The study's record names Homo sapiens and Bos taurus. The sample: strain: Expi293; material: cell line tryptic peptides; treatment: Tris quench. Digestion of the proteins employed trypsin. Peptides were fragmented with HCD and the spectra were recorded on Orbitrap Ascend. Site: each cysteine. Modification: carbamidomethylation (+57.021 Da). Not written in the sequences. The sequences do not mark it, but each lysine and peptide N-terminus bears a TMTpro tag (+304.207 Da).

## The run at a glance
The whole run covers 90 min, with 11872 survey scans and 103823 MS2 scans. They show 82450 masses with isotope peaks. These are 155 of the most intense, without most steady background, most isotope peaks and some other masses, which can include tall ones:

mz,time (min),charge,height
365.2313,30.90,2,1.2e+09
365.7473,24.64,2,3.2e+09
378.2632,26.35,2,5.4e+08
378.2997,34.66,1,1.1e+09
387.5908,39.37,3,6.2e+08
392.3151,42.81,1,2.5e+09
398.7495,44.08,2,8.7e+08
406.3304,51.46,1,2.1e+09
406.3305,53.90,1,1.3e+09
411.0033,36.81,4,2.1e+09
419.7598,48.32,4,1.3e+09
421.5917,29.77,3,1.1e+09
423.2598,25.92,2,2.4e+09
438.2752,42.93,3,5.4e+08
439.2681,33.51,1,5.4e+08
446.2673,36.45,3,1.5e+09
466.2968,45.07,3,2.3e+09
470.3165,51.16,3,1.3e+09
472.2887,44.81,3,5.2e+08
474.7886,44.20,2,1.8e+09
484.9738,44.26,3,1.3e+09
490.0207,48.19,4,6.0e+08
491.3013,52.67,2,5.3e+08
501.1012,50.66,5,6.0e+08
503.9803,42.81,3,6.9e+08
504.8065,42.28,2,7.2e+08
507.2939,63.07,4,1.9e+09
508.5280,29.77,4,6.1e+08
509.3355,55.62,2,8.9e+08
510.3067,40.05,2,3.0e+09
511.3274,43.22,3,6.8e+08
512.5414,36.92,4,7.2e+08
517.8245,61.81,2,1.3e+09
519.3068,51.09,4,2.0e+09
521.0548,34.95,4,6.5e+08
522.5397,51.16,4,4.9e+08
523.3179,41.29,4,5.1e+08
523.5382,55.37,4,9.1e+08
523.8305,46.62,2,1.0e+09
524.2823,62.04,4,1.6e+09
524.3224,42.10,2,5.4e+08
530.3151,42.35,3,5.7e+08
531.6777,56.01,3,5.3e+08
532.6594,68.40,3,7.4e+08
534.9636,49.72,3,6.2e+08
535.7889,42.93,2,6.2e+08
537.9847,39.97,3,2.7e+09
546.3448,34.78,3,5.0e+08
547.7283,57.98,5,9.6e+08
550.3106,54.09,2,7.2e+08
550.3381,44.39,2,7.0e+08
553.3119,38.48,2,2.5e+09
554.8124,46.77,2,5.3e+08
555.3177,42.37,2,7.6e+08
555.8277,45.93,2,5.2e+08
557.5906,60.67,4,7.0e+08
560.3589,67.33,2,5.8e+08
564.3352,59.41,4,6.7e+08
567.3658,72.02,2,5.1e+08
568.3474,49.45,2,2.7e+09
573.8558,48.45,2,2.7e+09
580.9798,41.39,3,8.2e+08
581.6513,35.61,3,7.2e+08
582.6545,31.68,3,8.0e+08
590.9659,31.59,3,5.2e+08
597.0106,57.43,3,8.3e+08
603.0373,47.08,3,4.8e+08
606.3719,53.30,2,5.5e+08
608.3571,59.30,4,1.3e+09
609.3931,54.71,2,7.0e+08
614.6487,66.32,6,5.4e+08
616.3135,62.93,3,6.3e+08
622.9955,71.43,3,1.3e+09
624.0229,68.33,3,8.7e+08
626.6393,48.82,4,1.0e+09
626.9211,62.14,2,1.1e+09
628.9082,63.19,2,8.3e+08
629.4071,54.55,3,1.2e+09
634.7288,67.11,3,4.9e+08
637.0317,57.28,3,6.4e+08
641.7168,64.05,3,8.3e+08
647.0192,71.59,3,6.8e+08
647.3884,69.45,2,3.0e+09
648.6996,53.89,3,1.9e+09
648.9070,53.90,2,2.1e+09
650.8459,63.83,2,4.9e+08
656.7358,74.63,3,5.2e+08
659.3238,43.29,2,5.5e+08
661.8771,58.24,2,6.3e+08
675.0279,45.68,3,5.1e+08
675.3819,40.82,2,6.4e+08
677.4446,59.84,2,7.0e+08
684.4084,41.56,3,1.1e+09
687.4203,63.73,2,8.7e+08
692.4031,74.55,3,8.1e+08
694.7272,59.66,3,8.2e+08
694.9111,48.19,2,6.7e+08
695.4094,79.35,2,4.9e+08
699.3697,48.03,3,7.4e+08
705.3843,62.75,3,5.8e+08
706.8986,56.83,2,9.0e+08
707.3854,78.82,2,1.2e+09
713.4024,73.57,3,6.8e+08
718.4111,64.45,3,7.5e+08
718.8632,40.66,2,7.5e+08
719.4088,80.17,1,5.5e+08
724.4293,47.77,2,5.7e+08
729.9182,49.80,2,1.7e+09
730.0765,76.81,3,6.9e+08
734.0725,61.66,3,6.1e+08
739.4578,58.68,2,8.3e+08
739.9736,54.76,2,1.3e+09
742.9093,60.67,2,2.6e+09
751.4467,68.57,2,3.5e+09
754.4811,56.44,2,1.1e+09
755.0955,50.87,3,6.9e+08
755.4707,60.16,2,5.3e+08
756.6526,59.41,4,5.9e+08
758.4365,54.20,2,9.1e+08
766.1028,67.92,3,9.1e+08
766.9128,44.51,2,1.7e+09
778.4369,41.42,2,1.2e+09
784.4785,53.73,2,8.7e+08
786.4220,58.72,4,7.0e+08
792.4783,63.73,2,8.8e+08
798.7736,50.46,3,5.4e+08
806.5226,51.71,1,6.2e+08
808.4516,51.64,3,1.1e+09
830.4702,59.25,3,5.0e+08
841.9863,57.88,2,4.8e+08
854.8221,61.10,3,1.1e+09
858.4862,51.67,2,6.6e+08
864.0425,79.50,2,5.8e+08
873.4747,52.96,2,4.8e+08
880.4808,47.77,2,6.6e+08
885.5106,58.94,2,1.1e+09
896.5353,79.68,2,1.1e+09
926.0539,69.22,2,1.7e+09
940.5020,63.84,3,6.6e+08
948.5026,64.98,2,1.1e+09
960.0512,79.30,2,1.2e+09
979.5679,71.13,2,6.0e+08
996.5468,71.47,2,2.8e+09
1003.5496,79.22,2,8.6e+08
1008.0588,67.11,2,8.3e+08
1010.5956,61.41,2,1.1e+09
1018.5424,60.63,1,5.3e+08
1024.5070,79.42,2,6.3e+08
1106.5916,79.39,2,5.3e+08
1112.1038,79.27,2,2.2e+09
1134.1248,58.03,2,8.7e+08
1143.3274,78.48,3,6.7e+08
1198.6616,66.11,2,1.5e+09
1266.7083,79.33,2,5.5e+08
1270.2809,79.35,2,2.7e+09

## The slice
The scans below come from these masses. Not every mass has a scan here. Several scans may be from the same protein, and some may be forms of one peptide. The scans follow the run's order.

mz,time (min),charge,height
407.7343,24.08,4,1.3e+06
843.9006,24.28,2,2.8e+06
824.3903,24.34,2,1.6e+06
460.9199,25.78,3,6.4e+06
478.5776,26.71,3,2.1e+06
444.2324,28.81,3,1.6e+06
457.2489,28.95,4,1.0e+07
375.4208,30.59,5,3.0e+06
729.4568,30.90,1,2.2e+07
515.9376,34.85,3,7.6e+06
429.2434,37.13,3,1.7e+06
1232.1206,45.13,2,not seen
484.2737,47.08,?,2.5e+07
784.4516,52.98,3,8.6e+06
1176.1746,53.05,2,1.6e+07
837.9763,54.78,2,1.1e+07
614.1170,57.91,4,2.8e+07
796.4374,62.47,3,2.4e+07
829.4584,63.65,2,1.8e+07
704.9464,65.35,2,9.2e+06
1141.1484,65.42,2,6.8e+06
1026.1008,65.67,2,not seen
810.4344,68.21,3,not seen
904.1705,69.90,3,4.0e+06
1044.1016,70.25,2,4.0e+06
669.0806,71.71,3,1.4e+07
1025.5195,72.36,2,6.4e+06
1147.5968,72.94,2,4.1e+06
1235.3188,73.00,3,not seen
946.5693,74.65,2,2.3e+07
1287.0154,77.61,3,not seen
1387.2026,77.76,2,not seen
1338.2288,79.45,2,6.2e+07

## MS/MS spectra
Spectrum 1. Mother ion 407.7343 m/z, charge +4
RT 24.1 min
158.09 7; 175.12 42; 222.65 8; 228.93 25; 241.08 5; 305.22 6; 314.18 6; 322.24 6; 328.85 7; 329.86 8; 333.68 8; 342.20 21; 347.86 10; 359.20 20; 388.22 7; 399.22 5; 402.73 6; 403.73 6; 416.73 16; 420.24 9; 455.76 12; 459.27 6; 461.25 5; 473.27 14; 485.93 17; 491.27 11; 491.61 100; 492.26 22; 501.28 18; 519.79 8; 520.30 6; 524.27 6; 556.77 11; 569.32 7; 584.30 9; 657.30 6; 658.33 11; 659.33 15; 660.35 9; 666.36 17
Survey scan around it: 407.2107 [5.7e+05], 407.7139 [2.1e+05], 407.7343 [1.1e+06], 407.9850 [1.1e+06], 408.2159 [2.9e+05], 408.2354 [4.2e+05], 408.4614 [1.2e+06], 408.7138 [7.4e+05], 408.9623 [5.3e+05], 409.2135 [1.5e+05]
Peaks accounted for: 175.12 [y1], 359.20 [y3], 342.20 [y6^2], 455.76 [y8^2], 519.79 [y9^2], 416.73 [b4^2], 473.27 [b5^2], 158.09 [y1-NH3], 569.32 [y5-NH3], 666.36 [y6-NH3], 333.68 [y6-NH3^2]
Best candidate: REQNLPARPSR - confident
From: E3 ubiquitin-protein ligase Praja-1 (PJA1, Q8NG27)

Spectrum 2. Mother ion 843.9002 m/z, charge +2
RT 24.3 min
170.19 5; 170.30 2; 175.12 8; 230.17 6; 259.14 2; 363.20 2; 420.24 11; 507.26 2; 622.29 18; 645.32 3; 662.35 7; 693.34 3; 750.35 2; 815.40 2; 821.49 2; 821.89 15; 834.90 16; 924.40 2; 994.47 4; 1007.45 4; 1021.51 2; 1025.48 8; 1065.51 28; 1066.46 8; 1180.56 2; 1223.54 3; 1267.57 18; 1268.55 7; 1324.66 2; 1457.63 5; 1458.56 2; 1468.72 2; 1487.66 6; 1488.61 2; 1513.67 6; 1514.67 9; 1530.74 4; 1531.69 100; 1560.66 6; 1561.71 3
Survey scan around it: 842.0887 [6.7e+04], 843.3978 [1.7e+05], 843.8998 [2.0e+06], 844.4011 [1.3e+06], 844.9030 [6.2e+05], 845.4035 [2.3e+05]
Peaks accounted for: 175.12 [y1], 363.20 [y3], 662.35 [y6], 994.47 [y10], 1065.51 [y11], 1180.56 [y12], 1267.57 [y13], 420.24 [b1], 507.26 [b2], 622.29 [b3], 693.34 [b4], 750.35 [b5], 924.40 [b7], 1025.48 [b8], 1223.54 [b10], 259.14 [y2-NH3], 645.32 [y6-NH3], 1007.45 [b8-H2O], 834.90 [p-H2O^2]
Best candidate: DSDAGSSTPTTSTR - confident
From: SWI/SNF-related matrix-associated actin-dependent regulator of chromatin subfamily A member 4 (SMARCA4, P51532)

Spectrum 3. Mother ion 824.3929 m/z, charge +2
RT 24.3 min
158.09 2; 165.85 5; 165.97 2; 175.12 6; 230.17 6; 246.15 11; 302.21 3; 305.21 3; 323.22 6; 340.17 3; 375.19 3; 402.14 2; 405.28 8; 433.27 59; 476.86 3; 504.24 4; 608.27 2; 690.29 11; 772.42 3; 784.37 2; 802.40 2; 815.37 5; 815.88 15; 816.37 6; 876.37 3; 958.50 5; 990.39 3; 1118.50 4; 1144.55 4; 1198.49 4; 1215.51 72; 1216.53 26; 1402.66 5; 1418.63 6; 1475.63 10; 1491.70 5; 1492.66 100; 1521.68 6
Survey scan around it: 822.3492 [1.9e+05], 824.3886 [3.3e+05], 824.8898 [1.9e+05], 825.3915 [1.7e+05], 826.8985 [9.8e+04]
Peaks accounted for: 175.12 [y1], 246.15 [y2], 375.19 [y3], 504.24 [y4], 690.29 [y6], 876.37 [y8], 1215.51 [y12], 608.27 [y12^2], 433.27 [b1], 772.42 [b5], 958.50 [b7], 1144.55 [b9], 1402.66 [b11], 158.09 [y1-NH3], 1198.49 [y12-NH3], 405.28 [a1], 815.37 [p-H2O^2], 815.88 [p-NH3^2], 305.21 [tag ion]
Best candidate: QPGANGEGEEEAR - confident
From: Rabankyrin-5 (ANKFY1, Q9P2R3)

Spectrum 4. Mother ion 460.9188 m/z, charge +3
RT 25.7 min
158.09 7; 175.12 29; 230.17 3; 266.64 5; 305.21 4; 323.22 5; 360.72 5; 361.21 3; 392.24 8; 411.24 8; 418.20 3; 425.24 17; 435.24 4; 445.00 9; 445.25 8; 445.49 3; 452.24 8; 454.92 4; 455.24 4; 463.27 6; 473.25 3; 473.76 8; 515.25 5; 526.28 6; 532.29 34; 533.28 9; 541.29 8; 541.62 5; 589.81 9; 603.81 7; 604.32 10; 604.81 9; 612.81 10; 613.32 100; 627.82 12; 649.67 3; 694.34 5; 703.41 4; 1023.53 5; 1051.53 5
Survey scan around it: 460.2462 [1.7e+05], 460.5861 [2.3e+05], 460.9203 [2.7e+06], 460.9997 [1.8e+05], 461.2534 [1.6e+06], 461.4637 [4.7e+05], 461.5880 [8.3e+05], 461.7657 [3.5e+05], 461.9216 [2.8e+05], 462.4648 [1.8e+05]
Peaks accounted for: 175.12 [y1], 435.24 [y3], 532.29 [y4], 266.64 [y4^2], 392.24 [b1], 463.27 [b2], 360.72 [b4^2], 425.24 [b5^2], 473.76 [b6^2], 603.81 [b8^2], 158.09 [y1-NH3], 418.20 [y3-NH3], 703.41 [b4-NH3], 454.92 [p-H2O^3], 455.24 [p-NH3^3], 305.21 [tag ion]
Best candidate: SATREPPYR - confident
From: Matrin-3 (MATR3, P43243)

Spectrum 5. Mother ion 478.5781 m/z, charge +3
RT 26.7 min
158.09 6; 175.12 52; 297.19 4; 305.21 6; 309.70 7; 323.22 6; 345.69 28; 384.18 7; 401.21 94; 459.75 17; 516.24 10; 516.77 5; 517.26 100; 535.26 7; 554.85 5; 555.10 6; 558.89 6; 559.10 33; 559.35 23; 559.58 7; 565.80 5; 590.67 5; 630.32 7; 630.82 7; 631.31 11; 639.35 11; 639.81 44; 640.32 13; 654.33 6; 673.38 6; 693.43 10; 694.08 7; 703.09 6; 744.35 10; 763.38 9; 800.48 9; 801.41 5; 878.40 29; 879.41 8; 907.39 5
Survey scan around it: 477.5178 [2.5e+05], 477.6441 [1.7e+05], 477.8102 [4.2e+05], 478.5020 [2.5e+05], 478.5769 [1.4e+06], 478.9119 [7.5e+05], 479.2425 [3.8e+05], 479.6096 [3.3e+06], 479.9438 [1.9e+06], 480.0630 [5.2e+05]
Peaks accounted for: 175.12 [y1], 401.21 [y3], 516.24 [y4], 744.35 [y6], 345.69 [b3^2], 459.75 [b5^2], 517.26 [b6^2], 565.80 [b7^2], 630.32 [b8^2], 158.09 [y1-NH3], 384.18 [y3-NH3], 305.21 [tag ion], 630.82 [b8^2 iso1]
Best candidate: RNDLDDPER - confident
From: Splicing factor 3B subunit 3 (SF3B3, Q15393)

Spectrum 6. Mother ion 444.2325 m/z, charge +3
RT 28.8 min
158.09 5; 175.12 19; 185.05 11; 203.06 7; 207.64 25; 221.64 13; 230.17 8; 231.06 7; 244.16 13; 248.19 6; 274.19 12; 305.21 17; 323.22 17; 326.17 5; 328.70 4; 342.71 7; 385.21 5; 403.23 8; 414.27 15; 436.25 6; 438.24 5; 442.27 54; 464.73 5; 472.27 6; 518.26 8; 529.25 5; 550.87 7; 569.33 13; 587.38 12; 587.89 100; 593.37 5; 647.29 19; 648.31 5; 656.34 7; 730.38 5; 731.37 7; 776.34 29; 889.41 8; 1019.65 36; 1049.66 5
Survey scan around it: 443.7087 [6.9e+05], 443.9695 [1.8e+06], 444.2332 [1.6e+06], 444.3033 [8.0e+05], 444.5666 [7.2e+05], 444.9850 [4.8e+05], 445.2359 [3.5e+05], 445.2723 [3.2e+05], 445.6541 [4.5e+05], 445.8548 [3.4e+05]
Peaks accounted for: 175.12 [y1], 274.19 [y2], 403.23 [y3], 518.26 [y4], 647.29 [y5], 776.34 [y6], 889.41 [y7], 442.27 [b1], 221.64 [b1^2], 342.71 [b3^2], 464.73 [b5^2], 529.25 [b6^2], 158.09 [y1-NH3], 414.27 [a1], 305.21 [tag ion]
Best candidate: HIEEDEVR - confident
From: Syntaxin-3 (STX3, Q13277)

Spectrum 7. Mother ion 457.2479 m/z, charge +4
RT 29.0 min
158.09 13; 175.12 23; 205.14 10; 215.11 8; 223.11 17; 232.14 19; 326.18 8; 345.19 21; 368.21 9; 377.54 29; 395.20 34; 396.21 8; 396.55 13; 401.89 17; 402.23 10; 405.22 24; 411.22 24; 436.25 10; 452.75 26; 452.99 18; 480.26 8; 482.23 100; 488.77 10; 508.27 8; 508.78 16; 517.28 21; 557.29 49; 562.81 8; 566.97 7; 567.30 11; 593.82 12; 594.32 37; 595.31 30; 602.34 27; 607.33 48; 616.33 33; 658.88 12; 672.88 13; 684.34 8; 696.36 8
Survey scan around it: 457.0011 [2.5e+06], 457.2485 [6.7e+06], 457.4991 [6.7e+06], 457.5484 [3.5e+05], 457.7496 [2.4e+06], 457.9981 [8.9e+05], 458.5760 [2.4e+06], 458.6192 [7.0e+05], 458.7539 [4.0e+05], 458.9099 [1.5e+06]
Peaks accounted for: 175.12 [y1], 232.14 [y2], 395.20 [y3], 482.23 [y4], 595.31 [y5], 696.36 [y6], 488.77 [b5^2], 326.18 [b5^3], 517.28 [b6^2], 345.19 [b6^3], 377.54 [b7^3], 616.33 [b8^2], 411.22 [b8^3], 672.88 [b9^2], 158.09 [y1-NH3], 215.11 [y2-NH3], 480.26 [b5-NH3^2], 508.27 [b6-H2O^2], 508.78 [b6-NH3^2], 557.29 [b7-NH3^2], 607.33 [b8-H2O^2], 452.75 [p-H2O^4], 452.99 [p-NH3^4]
Best candidate: RRTEEGPTLSYGR - confident
From: Matrin-3 (MATR3, P43243)

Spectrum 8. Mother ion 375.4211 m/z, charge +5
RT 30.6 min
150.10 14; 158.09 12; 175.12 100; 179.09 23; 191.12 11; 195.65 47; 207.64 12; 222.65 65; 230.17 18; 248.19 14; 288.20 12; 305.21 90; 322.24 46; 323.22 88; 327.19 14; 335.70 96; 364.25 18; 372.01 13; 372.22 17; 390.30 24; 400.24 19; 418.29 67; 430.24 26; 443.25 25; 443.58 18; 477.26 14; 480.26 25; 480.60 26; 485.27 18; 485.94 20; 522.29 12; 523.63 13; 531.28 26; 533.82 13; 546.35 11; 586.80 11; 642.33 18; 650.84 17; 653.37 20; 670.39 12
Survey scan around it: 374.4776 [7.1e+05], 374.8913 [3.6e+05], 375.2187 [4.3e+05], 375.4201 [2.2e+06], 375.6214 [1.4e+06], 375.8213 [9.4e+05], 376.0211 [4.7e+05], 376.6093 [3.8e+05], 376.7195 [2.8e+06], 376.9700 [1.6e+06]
Peaks accounted for: no assignments
Best candidate: unidentified

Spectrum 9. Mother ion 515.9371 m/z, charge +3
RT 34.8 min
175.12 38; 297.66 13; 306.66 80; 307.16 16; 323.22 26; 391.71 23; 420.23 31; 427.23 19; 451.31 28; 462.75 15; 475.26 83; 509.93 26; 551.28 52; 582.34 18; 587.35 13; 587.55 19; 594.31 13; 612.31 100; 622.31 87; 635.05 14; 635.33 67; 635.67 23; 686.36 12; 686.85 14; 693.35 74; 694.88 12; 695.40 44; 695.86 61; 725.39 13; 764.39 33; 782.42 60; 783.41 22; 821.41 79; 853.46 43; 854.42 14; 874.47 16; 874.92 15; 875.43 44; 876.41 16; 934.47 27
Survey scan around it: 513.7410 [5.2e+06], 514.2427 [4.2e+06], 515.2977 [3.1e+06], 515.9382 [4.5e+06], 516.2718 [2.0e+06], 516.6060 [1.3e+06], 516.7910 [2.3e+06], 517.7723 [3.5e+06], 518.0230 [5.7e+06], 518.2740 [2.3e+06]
Peaks accounted for: 175.12 [y1], 475.26 [y4], 612.31 [y5], 306.66 [y5^2], 725.39 [y6], 782.42 [y7], 391.71 [y7^2], 853.46 [y8], 427.23 [y8^2], 462.75 [y9^2], 420.23 [b1], 551.28 [b2], 622.31 [b3], 693.35 [b4], 764.39 [b5], 821.41 [b6], 934.47 [b7], 686.36 [b11^2], 594.31 [y5-H2O], 297.66 [y5-H2O^2], 509.93 [p-H2O^3]
Best candidate: DMAAAGLHSNVR - confident
From: Anaphase-promoting complex subunit 7 (ANAPC7, Q9UJX3)

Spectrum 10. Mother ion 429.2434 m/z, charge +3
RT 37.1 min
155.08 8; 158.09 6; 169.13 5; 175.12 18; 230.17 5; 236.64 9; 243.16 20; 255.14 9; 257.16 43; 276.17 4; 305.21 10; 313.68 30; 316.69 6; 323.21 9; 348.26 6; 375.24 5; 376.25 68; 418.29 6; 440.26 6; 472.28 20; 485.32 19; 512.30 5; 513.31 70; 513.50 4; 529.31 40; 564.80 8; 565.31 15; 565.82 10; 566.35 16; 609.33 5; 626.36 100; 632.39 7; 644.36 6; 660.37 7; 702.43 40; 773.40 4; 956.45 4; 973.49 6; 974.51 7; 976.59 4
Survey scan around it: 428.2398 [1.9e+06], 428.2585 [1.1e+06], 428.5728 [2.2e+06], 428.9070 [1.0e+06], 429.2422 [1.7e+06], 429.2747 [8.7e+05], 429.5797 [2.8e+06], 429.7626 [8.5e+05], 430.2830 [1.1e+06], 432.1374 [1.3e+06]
Peaks accounted for: 175.12 [y1], 276.17 [y2], 375.24 [y3], 472.28 [y4], 236.64 [y4^2], 529.31 [y5], 626.36 [y6], 313.68 [y6^2], 376.25 [b1], 513.31 [b2], 257.16 [b2^2], 660.37 [b3], 158.09 [y1-NH3], 609.33 [y6-NH3], 348.26 [a1], 485.32 [a2], 632.39 [a3], 155.08 [internal PG], 305.21 [tag ion]
Best candidate: AHFPGPVTR - confident
From: Immunity-related GTPase family Q protein (IRGQ, Q8WZA9)

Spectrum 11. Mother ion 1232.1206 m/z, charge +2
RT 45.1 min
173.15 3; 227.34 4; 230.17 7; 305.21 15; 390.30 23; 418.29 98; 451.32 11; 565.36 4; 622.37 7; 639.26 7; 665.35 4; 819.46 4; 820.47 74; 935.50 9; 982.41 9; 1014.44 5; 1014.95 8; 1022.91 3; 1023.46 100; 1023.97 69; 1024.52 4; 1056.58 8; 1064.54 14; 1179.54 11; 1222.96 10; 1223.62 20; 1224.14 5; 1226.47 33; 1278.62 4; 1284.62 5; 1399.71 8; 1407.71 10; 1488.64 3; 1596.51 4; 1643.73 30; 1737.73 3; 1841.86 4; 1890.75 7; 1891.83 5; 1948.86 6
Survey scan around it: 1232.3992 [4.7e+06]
Peaks accounted for: 451.32 [y1], 565.36 [y2], 622.37 [y3], 820.47 [y5], 935.50 [y6], 1064.54 [y7], 1278.62 [y9], 1407.71 [y10], 1948.86 [y15], 1023.46 [y16^2], 418.29 [b1], 1056.58 [b7], 1399.71 [b10], 1643.73 [b12], 1841.86 [b14], 1014.95 [y16-NH3^2], 390.30 [a1], 1223.62 [p-NH3^2], 305.21 [tag ion]
Best candidate: LPPNTNDEVDEDPTGNK - confident
From: Splicing factor 3B subunit 3 (SF3B3, Q15393)

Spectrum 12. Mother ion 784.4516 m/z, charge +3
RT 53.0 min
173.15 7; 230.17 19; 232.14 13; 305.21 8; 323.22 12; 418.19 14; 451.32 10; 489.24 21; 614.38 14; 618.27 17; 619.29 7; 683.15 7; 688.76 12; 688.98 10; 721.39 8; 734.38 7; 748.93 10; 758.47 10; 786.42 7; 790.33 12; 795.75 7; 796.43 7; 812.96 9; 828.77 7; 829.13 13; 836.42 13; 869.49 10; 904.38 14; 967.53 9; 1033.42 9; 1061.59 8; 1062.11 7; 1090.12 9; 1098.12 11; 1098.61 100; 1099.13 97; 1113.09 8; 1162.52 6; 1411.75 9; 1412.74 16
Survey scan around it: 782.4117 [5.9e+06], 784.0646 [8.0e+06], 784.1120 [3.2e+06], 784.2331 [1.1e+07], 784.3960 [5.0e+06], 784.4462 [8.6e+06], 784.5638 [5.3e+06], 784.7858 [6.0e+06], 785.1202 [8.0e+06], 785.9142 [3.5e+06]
Peaks accounted for: 451.32 [y1], 614.38 [y2], 758.47 [y7^2], 967.53 [y11^2], 721.39 [b4], 836.42 [b5], 748.93 [b8^2], 812.96 [b9^2], 869.49 [b10^2], 305.21 [tag ion]
Best candidate: LTSDDVKEQIYK - confident
From: Small ribosomal subunit protein uS15 (RPS13, P62277)

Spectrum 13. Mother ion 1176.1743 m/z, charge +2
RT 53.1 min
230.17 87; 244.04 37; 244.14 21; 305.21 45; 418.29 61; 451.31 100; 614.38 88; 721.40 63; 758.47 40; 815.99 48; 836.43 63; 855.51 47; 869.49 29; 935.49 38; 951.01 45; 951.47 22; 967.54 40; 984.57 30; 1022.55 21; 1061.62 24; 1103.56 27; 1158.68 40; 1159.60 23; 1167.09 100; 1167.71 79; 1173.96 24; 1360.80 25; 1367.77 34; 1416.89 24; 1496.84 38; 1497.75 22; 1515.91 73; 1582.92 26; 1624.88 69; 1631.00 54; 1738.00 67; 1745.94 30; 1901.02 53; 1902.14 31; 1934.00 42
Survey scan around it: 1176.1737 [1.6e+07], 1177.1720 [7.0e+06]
Same neutral mass as scan 12, at another charge and at about the same time. Shared peaks include scan 12's b4, b5, b10^2, y1, y2, y7^2 and y11^2.
Peaks accounted for: 451.31 [y1], 614.38 [y2], 855.51 [y4], 984.57 [y5], 1416.89 [y6], 1515.91 [y7], 758.47 [y7^2], 815.99 [y8^2], 967.54 [y11^2], 418.29 [b1], 721.40 [b4], 836.43 [b5], 935.49 [b6], 1367.77 [b7], 1496.84 [b8], 1624.88 [b9], 1738.00 [b10], 869.49 [b10^2], 1901.02 [b11], 951.01 [b11^2], 305.21 [tag ion]
Best candidate: LTSDDVKEQIYK - confident
From: Small ribosomal subunit protein uS15 (RPS13, P62277)

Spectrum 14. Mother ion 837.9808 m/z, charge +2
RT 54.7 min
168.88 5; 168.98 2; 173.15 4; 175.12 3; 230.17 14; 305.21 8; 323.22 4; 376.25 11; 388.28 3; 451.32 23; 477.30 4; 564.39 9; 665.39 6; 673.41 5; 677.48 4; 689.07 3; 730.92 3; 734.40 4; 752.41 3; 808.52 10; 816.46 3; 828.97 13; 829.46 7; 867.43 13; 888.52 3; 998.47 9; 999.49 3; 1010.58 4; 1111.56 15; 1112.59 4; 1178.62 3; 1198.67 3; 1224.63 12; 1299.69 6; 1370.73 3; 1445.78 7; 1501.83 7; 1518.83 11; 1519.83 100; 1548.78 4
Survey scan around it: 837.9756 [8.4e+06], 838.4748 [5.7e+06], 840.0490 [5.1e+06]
Peaks accounted for: 451.32 [y1], 564.39 [y2], 677.48 [y3], 808.52 [y4], 1010.58 [y6], 1198.67 [y8], 1299.69 [y9], 376.25 [b1], 477.30 [b2], 665.39 [b4], 752.41 [b5], 867.43 [b6], 998.47 [b7], 1111.56 [b8], 1224.63 [b9], 734.40 [b5-H2O], 828.97 [p-H2O^2], 829.46 [p-NH3^2], 305.21 [tag ion]
Best candidate: ATSTSDMLLK - confident
From: Pre-mRNA-splicing factor RBM22 (RBM22, Q9NW64)

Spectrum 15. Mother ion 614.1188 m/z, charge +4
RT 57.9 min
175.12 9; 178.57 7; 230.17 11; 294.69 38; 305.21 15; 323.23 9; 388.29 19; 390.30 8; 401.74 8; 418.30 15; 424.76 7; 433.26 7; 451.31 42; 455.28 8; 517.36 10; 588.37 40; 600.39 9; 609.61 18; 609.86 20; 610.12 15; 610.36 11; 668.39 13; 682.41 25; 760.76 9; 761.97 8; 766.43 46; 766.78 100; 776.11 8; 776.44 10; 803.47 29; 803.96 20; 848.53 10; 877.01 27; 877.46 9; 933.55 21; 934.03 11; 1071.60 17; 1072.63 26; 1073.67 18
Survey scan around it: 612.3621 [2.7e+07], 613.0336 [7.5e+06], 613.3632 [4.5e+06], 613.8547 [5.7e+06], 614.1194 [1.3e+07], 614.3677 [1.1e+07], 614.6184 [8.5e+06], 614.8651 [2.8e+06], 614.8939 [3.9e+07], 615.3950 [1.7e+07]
Peaks accounted for: 451.31 [y1], 588.37 [y2], 294.69 [y2^2], 848.53 [y4], 761.97 [y7^2], 418.30 [b1], 517.36 [b2], 682.41 [b7^2], 803.47 [b9^2], 877.01 [b10^2], 933.55 [b11^2], 668.39 [b12^3], 1072.63 [y6-H2O], 390.30 [a1], 609.61 [p-H2O^4], 609.86 [p-NH3^4], 305.21 [tag ion], 610.12 [p-NH3^4 iso1]
Best candidate: LVNNGEKLEFLHK - confident
From: Splicing factor 3B subunit 3 (SF3B3, Q15393)

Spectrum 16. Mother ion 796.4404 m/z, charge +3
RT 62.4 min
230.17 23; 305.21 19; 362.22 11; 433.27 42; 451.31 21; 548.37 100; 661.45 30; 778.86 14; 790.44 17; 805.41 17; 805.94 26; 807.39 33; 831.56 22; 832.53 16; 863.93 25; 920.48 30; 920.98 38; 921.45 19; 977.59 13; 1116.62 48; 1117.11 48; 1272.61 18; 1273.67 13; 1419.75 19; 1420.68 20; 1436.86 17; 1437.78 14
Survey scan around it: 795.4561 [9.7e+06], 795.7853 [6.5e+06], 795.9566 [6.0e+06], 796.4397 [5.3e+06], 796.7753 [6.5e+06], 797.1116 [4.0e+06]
Peaks accounted for: 451.31 [y1], 548.37 [y2], 661.45 [y3], 831.56 [y5], 433.27 [b2], 1272.61 [b10], 807.39 [b13^2], 863.93 [b14^2], 920.48 [b15^2], 920.98 [y14-NH3^2], 790.44 [p-H2O^3]
Best candidate: GAPPSSNIEDFHGLLPK - probable
From: Matrin-3 (MATR3, P43243)

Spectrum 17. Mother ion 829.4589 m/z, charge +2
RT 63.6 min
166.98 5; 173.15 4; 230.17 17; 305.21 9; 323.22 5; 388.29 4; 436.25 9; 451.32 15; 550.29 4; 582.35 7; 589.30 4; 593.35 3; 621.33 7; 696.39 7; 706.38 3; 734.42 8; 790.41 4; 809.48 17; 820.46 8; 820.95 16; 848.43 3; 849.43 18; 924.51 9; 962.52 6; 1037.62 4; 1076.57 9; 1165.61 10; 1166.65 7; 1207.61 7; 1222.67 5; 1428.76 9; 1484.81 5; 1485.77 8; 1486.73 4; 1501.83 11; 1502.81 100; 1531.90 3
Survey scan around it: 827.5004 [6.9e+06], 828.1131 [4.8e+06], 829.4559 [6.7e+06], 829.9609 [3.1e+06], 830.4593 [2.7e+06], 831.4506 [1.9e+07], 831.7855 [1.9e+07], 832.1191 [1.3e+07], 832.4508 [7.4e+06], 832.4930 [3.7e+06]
Peaks accounted for: 451.32 [y1], 582.35 [y2], 696.39 [y3], 809.48 [y4], 924.51 [y5], 1222.67 [y8], 436.25 [b1], 550.29 [b2], 621.33 [b3], 734.42 [b4], 849.43 [b5], 962.52 [b6], 1076.57 [b7], 1207.61 [b8], 820.46 [p-H2O^2], 820.95 [p-NH3^2], 305.21 [tag ion]
Best candidate: MNALDLNMK - confident
From: Heme oxygenase 2 (HMOX2, P30519)

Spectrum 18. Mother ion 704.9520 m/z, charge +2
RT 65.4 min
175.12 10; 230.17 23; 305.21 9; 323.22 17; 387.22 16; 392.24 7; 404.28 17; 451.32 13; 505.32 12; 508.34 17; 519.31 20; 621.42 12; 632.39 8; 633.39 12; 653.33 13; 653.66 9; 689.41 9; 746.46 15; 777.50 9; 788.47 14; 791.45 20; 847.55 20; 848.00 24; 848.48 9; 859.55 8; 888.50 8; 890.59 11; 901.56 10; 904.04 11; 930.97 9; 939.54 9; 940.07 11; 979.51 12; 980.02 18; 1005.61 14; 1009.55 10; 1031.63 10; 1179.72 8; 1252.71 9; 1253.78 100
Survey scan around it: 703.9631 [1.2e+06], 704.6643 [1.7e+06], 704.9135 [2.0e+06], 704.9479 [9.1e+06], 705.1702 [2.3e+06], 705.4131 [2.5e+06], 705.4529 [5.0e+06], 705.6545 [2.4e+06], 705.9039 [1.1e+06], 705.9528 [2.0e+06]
Peaks accounted for: 451.32 [y1], 508.34 [y2], 621.42 [y3], 777.50 [y5], 890.59 [y6], 1005.61 [y7], 404.28 [b1], 519.31 [b2], 632.39 [b3], 689.41 [b4], 788.47 [b5], 901.56 [b6], 305.21 [tag ion]
Best candidate: VDLGVLGK - confident
From: Phosphoglucomutase-1 (PGM1, P36871)

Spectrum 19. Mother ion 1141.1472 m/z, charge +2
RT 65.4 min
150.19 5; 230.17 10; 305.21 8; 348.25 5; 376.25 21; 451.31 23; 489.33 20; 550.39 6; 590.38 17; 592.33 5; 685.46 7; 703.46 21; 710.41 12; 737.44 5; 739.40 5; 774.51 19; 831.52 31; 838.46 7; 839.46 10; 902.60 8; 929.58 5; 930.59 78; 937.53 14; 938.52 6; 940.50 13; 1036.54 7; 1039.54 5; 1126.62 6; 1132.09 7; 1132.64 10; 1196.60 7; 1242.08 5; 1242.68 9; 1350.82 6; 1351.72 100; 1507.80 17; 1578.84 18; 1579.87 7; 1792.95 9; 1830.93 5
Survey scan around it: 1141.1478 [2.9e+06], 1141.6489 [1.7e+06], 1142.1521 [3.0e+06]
Peaks accounted for: 451.31 [y1], 550.39 [y2], 710.41 [y3], 839.46 [y4], 940.50 [y5], 1126.62 [y7], 1351.72 [y9], 1507.80 [y11], 1578.84 [y12], 1792.95 [y14], 376.25 [b1], 489.33 [b2], 590.38 [b3], 703.46 [b4], 774.51 [b5], 831.52 [b6], 930.59 [b7], 685.46 [b4-H2O], 348.25 [a1], 902.60 [a7], 1132.64 [p-NH3^2], 305.21 [tag ion]
Best candidate: AITIAGVPQSVTECVK - confident
From: Poly(rC)-binding protein 1 (PCBP1, Q15365)

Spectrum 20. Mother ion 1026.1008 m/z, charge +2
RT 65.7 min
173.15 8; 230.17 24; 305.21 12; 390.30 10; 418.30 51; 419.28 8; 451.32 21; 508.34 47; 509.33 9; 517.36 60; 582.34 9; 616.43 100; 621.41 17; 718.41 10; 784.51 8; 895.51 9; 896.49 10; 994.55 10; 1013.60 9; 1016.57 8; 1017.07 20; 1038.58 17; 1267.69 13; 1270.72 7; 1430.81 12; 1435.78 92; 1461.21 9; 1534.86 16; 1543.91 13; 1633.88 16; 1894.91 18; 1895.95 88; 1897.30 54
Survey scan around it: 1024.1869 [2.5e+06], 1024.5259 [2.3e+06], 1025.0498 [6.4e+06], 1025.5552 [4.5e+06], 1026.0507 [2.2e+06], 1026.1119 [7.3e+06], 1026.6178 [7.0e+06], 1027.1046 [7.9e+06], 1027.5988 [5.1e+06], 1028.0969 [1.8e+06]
Peaks accounted for: 451.32 [y1], 508.34 [y2], 621.41 [y3], 1038.58 [y7], 1267.69 [y9], 1435.78 [y11], 718.41 [y11^2], 1534.86 [y12], 418.30 [b1], 517.36 [b2], 616.43 [b3], 784.51 [b5], 1430.81 [b11], 1543.91 [b12], 390.30 [a1], 305.21 [tag ion]
Best candidate: LVVPATQCGSLIGK - confident
From: Poly(rC)-binding protein 1 (PCBP1, Q15365)

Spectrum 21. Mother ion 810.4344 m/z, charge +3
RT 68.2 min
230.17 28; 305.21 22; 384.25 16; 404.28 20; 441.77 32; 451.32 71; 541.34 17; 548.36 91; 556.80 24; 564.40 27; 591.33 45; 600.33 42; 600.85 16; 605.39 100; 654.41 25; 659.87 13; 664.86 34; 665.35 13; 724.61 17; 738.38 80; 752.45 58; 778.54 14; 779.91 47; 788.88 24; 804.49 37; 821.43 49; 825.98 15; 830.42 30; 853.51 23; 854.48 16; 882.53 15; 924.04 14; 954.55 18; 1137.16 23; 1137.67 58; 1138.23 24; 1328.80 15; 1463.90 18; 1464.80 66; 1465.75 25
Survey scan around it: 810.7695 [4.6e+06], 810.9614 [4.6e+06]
Peaks accounted for: 451.32 [y1], 548.36 [y2], 605.39 [y3], 752.45 [y4], 853.51 [y5], 954.55 [y6], 404.28 [b1], 541.34 [b2], 654.41 [b3], 384.25 [b4^2], 882.53 [b5], 441.77 [b5^2], 556.80 [b7^2], 600.33 [b8^2], 738.38 [b10^2], 591.33 [b8-H2O^2], 664.86 [b9-H2O^2], 779.91 [b11-H2O^2], 830.42 [b12-H2O^2]
Best candidate: VHILDTESFETTFGPK - confident
From: Nucleolar GTP-binding protein 2 (GNL2, Q13823)

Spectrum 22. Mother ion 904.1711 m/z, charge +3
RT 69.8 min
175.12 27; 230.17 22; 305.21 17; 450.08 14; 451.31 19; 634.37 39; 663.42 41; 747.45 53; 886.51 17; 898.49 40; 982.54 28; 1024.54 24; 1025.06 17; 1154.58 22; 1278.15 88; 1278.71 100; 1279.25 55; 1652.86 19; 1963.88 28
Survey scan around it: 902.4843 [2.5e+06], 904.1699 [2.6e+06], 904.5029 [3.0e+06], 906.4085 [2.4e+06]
Peaks accounted for: 175.12 [y1], 663.42 [y5], 898.49 [y12^2], 982.54 [y14^2], 634.37 [b3], 747.45 [b4], 1024.54 [b13^2], 305.21 [tag ion]
Best candidate: SELLPAGWNNNKDLYVLR - probable
From: Proteasome inhibitor PI31 subunit (PSMF1, Q92530)

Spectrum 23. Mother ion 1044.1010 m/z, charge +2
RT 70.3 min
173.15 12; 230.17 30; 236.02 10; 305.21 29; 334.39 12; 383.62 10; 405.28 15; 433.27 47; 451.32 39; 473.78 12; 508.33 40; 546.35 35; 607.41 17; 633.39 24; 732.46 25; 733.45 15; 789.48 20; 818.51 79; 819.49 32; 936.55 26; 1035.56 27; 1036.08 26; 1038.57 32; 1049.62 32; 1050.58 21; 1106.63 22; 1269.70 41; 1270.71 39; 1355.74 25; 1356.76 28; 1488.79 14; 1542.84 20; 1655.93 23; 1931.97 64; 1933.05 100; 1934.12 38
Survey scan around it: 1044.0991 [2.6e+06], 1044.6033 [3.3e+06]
Peaks accounted for: 451.32 [y1], 508.33 [y2], 607.41 [y3], 818.51 [y5], 1038.57 [y7], 1355.74 [y10], 433.27 [b1], 546.35 [b2], 633.39 [b3], 732.46 [b4], 789.48 [b5], 936.55 [b6], 1049.62 [b7], 1106.63 [b8], 1269.70 [b9], 405.28 [a1], 305.21 [tag ion]
Best candidate: QISVGFIGYPNVGK - confident
From: Nucleolar GTP-binding protein 2 (GNL2, Q13823)

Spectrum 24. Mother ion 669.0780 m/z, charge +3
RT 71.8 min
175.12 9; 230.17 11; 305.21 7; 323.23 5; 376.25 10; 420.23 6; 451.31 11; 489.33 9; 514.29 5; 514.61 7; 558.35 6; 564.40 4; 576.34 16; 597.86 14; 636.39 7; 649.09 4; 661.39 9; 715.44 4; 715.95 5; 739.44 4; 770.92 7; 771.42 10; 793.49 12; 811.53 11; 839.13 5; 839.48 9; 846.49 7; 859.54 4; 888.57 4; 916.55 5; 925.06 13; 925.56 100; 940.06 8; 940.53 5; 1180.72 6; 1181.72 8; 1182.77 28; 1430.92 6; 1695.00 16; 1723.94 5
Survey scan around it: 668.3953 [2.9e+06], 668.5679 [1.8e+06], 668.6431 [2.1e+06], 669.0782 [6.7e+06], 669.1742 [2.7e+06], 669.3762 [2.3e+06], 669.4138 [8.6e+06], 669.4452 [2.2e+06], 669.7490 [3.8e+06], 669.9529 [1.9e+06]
Peaks accounted for: 175.12 [y1], 811.53 [y7], 420.23 [b1], 576.34 [b3], 597.86 [b5^2], 859.54 [b10^2], 305.21 [tag ion]
Best candidate: DGVWKPTLVILR - probable
From: Actin-related protein 2/3 complex subunit 1A (ARPC1A, Q92747)

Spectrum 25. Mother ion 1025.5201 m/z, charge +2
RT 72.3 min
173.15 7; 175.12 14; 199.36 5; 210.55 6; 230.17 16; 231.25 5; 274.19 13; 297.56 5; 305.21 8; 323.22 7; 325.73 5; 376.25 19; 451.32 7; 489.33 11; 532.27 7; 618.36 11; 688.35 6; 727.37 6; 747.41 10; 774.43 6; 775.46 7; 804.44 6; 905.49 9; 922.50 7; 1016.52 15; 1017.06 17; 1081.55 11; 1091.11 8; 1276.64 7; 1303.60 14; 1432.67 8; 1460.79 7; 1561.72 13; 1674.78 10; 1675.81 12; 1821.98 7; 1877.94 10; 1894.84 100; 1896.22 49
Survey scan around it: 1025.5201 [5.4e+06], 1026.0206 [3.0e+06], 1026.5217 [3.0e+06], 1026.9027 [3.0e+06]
Peaks accounted for: 175.12 [y1], 274.19 [y2], 532.27 [y4], 1432.67 [y12], 1561.72 [y13], 1674.78 [y14], 376.25 [b1], 489.33 [b2], 618.36 [b3], 747.41 [b4], 804.44 [b5], 905.49 [b6], 1276.64 [b9], 1016.52 [p-H2O^2], 305.21 [tag ion]
Best candidate: AIEEGTLEEIEEEVR - confident
From: SWI/SNF-related matrix-associated actin-dependent regulator of chromatin subfamily A member 4 (SMARCA4, P51532)

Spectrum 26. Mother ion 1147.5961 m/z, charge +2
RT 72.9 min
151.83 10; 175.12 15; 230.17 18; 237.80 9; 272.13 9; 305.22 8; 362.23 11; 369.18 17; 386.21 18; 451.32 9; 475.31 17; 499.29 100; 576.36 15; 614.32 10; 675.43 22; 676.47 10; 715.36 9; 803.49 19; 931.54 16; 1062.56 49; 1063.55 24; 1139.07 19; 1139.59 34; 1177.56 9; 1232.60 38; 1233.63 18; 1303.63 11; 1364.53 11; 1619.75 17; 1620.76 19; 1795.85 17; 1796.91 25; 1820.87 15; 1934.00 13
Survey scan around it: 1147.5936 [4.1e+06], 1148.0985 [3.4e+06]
Peaks accounted for: 175.12 [y1], 386.21 [y3], 499.29 [y4], 614.32 [y5], 715.36 [y6], 1062.56 [y9], 1177.56 [y10], 1619.75 [y13], 362.23 [b1], 475.31 [b2], 576.36 [b3], 675.43 [b4], 803.49 [b5], 931.54 [b6], 369.18 [y3-NH3], 1139.07 [p-NH3^2], 1620.76 [y13 iso1]
Best candidate: GLTVQQWDALYTDLPNR - confident
From: Phosphoacetylglucosamine mutase (PGM3, O95394)

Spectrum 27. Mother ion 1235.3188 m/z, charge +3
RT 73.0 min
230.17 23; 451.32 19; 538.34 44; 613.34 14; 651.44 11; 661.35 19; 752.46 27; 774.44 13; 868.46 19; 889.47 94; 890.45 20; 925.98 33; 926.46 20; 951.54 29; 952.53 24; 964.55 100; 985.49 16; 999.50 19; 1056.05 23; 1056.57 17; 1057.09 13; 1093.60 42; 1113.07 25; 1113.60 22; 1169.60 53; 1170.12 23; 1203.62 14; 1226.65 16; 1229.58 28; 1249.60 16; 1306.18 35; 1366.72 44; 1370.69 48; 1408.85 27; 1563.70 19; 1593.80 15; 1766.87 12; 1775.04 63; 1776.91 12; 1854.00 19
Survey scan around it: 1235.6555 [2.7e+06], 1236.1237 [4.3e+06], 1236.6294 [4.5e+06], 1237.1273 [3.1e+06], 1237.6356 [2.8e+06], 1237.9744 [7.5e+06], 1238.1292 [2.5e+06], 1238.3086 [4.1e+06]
Peaks accounted for: 451.32 [y1], 538.34 [y2], 651.44 [y3], 752.46 [y4], 964.55 [y6], 1093.60 [y7], 1366.72 [y9], 1593.80 [y11], 1854.00 [y13], 661.35 [b3], 774.44 [b4], 889.47 [b5], 868.46 [b10^2], 925.98 [b11^2], 999.50 [b12^2], 1056.05 [b13^2], 1113.07 [b14^2], 1169.60 [b15^2], 1306.18 [b17^2], 1370.69 [b18^2]
Best candidate: NNQLDPTSKEDFLNICIEPDTISK - confident
From: Acylglycerol kinase, mitochondrial (AGK, Q53H12)

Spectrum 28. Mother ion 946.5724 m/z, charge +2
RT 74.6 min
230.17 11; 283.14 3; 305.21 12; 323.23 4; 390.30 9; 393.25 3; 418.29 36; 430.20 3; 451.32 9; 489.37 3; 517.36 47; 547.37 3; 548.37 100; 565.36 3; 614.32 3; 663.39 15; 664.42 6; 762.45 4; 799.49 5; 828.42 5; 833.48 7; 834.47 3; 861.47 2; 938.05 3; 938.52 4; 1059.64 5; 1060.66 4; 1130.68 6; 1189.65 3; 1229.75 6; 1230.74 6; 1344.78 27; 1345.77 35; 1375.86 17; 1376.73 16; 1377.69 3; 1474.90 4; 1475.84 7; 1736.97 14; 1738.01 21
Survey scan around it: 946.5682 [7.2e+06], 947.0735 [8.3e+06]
Peaks accounted for: 451.32 [y1], 548.37 [y2], 663.39 [y3], 418.29 [b1], 517.36 [b2], 799.49 [b5], 1059.64 [b7], 1130.68 [b8], 1229.75 [b9], 1344.78 [b10], 390.30 [a1], 489.37 [a2], 938.05 [p-NH3^2], 283.14 [internal PGQ], 430.20 [internal PGQF], 614.32 [internal PGQFLA], 305.21 [tag ion], 1230.74 [b9 iso1], 1345.77 [b10 iso1]
Best candidate: IVPGQFLAVDPK - confident
From: Splicing factor 3B subunit 3 (SF3B3, Q15393)

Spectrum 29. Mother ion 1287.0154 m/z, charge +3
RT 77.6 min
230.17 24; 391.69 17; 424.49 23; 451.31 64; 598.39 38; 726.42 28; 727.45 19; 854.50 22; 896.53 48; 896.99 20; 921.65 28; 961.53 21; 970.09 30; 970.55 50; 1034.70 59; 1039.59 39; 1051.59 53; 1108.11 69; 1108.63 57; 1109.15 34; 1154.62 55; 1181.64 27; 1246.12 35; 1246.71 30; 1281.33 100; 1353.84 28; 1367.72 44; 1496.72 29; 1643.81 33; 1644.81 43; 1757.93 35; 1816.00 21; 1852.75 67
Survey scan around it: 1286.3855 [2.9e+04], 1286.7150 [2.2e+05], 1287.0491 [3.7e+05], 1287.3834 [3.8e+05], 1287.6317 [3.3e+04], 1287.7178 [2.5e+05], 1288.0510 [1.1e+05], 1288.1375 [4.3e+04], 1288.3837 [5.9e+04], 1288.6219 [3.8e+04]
Peaks accounted for: 451.31 [y1], 598.39 [y2], 854.50 [y4], 1039.59 [y6], 1154.62 [y7], 1367.72 [y9], 1643.81 [y11], 921.65 [b3], 1034.70 [b4], 896.53 [b12^2], 1051.59 [b14^2], 961.53 [b13-NH3^2], 1644.81 [y11 iso1]
Best candidate: ALKLPSTGEGTQFYLFENVDNAQQFK as its M+1 isotope - possible; or ALKLPSTGEGTQ[+0.9840]FYLFENVDNAQQFK - unlikely; or ALKLPSTGEGTQFYLFEN[+0.9840]VDNAQQFK - unlikely
Either deamidation, or the instrument picked a heavier isotope.
From: Heme oxygenase 2 (HMOX2, P30519)

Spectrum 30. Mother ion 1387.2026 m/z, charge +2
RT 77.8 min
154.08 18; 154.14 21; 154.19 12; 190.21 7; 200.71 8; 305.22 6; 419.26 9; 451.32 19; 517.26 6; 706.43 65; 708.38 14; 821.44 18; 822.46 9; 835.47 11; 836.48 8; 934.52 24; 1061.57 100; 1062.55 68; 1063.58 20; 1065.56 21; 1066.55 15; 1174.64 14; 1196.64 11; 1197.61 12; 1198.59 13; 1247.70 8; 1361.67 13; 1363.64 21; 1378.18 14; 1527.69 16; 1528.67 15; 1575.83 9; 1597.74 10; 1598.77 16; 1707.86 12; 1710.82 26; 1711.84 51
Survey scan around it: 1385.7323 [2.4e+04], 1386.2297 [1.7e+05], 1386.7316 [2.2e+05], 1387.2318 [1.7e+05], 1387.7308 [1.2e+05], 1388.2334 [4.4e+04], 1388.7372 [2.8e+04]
Peaks accounted for: 451.32 [y1], 706.43 [y4], 835.47 [y5], 1061.57 [y7], 1174.64 [y8], 1575.83 [y13], 419.26 [b1], 1198.59 [b8], 1378.18 [p-H2O^2]
Best candidate: NGM[+15.9949]TVLMMGSADALPEEPSAK - possible; or NGMTVLM[+15.9949]MGSADALPEEPSAK - unlikely; or NGMTVLMM[+15.9949]GSADALPEEPSAK - unlikely
The peaks do not settle the modification site.
From: Ubiquitin carboxyl-terminal hydrolase 14 (USP14, Q0IIF7, Bos taurus)

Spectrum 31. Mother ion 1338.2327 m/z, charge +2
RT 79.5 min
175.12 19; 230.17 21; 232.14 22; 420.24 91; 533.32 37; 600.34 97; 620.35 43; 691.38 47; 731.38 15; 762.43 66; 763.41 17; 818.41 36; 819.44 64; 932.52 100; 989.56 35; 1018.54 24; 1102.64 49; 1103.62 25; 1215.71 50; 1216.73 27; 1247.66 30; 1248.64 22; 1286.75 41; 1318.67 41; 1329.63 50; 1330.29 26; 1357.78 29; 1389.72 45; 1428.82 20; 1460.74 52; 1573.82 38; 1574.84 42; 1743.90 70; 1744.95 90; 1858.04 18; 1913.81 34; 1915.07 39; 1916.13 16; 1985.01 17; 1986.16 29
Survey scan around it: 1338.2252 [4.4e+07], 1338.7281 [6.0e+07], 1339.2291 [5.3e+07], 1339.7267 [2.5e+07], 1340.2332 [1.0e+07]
Peaks accounted for: 175.12 [y1], 232.14 [y2], 600.34 [y6], 731.38 [y7], 818.41 [y8], 1018.54 [y10], 1247.66 [y12], 1318.67 [y13], 1389.72 [y14], 1460.74 [y15], 1573.82 [y16], 1743.90 [y18], 420.24 [b1], 533.32 [b2], 620.35 [b3], 691.38 [b4], 762.43 [b5], 819.44 [b6], 932.52 [b7], 989.56 [b8], 1102.64 [b9], 1215.71 [b10], 1286.75 [b11], 1357.78 [b12], 1428.82 [b13], 1744.95 [b16], 1858.04 [b17]
Best candidate: DLSAAGIGLLAAATQSLSMPASLGR - confident
From: Matrin-3 (MATR3, P43243)

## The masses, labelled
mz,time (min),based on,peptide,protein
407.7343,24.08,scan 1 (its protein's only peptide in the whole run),REQNLPARPSR,PJA1 (rests on one peptide)
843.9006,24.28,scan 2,DSDAGSSTPTTSTR,SMARCA4
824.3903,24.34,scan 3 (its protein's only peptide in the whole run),QPGANGEGEEEAR,ANKFY1 (rests on one peptide)
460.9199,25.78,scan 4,SATREPPYR,MATR3
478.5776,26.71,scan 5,RNDLDDPER,SF3B3
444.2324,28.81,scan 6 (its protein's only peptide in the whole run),HIEEDEVR,STX3 (rests on one peptide)
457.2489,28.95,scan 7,RRTEEGPTLSYGR,MATR3
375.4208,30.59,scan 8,unlabelled,-
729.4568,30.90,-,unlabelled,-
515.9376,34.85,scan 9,DMAAAGLHSNVR,ANAPC7
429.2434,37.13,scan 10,AHFPGPVTR,IRGQ
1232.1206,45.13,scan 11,LPPNTNDEVDEDPTGNK,SF3B3
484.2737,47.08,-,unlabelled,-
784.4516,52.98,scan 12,LTSDDVKEQIYK,RPS13
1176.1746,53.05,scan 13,LTSDDVKEQIYK,RPS13
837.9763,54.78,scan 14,ATSTSDMLLK,RBM22
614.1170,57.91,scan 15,LVNNGEKLEFLHK,SF3B3
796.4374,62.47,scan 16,GAPPSSNIEDFHGLLPK,MATR3
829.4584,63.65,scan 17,MNALDLNMK,HMOX2
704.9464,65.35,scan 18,VDLGVLGK,PGM1
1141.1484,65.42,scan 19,AITIAGVPQSVTECVK,PCBP1
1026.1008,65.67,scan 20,LVVPATQCGSLIGK,PCBP1
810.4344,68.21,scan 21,VHILDTESFETTFGPK,GNL2
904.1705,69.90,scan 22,SELLPAGWNNNKDLYVLR,PSMF1
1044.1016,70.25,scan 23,QISVGFIGYPNVGK,GNL2
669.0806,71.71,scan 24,DGVWKPTLVILR,ARPC1A
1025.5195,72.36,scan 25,AIEEGTLEEIEEEVR,SMARCA4
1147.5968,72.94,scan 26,GLTVQQWDALYTDLPNR,PGM3
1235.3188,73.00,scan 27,NNQLDPTSKEDFLNICIEPDTISK,AGK
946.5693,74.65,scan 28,IVPGQFLAVDPK,SF3B3
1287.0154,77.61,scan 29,ALKLPSTGEGTQFYLFENVDNAQQFK as its M+1 isotope (uncertain),HMOX2
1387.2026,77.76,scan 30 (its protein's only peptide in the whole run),NGM[+15.9949]TVLMMGSADALPEEPSAK (site uncertain),USP14 (rests on one peptide)
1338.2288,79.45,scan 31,DLSAAGIGLLAAATQSLSMPASLGR,MATR3

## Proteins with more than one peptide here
- Scans 2 and 25: 2 peptides of SWI/SNF-related matrix-associated actin-dependent regulator of chromatin subfamily A member 4 (SMARCA4, P51532). These scans cover residues 1391-1405 and 1416-1429 of its 1647 residues.
- Scans 4, 7, 16 and 31: 4 peptides of Matrin-3 (MATR3, P43243). These scans cover residues 20-44, 148-160, 164-172 and 271-287 of its 847 residues.
- Scans 5, 11, 15 and 28: 4 peptides of Splicing factor 3B subunit 3 (SF3B3, Q15393). These scans cover residues 115-126, 275-283, 930-942 and 1058-1074 of its 1217 residues.
- Scans 17 and 29: 2 peptides of Heme oxygenase 2 (HMOX2, P30519). These scans cover residues 174-199 and 206-214 of its 316 residues.
- Scans 19 and 20: 2 peptides of Poly(rC)-binding protein 1 (PCBP1, Q15365). These scans cover residues 102-115 and 145-160 of its 356 residues.
- Scans 21 and 23: 2 peptides of Nucleolar GTP-binding protein 2 (GNL2, Q13823). These scans cover residues 132-147 and 310-323 of its 731 residues.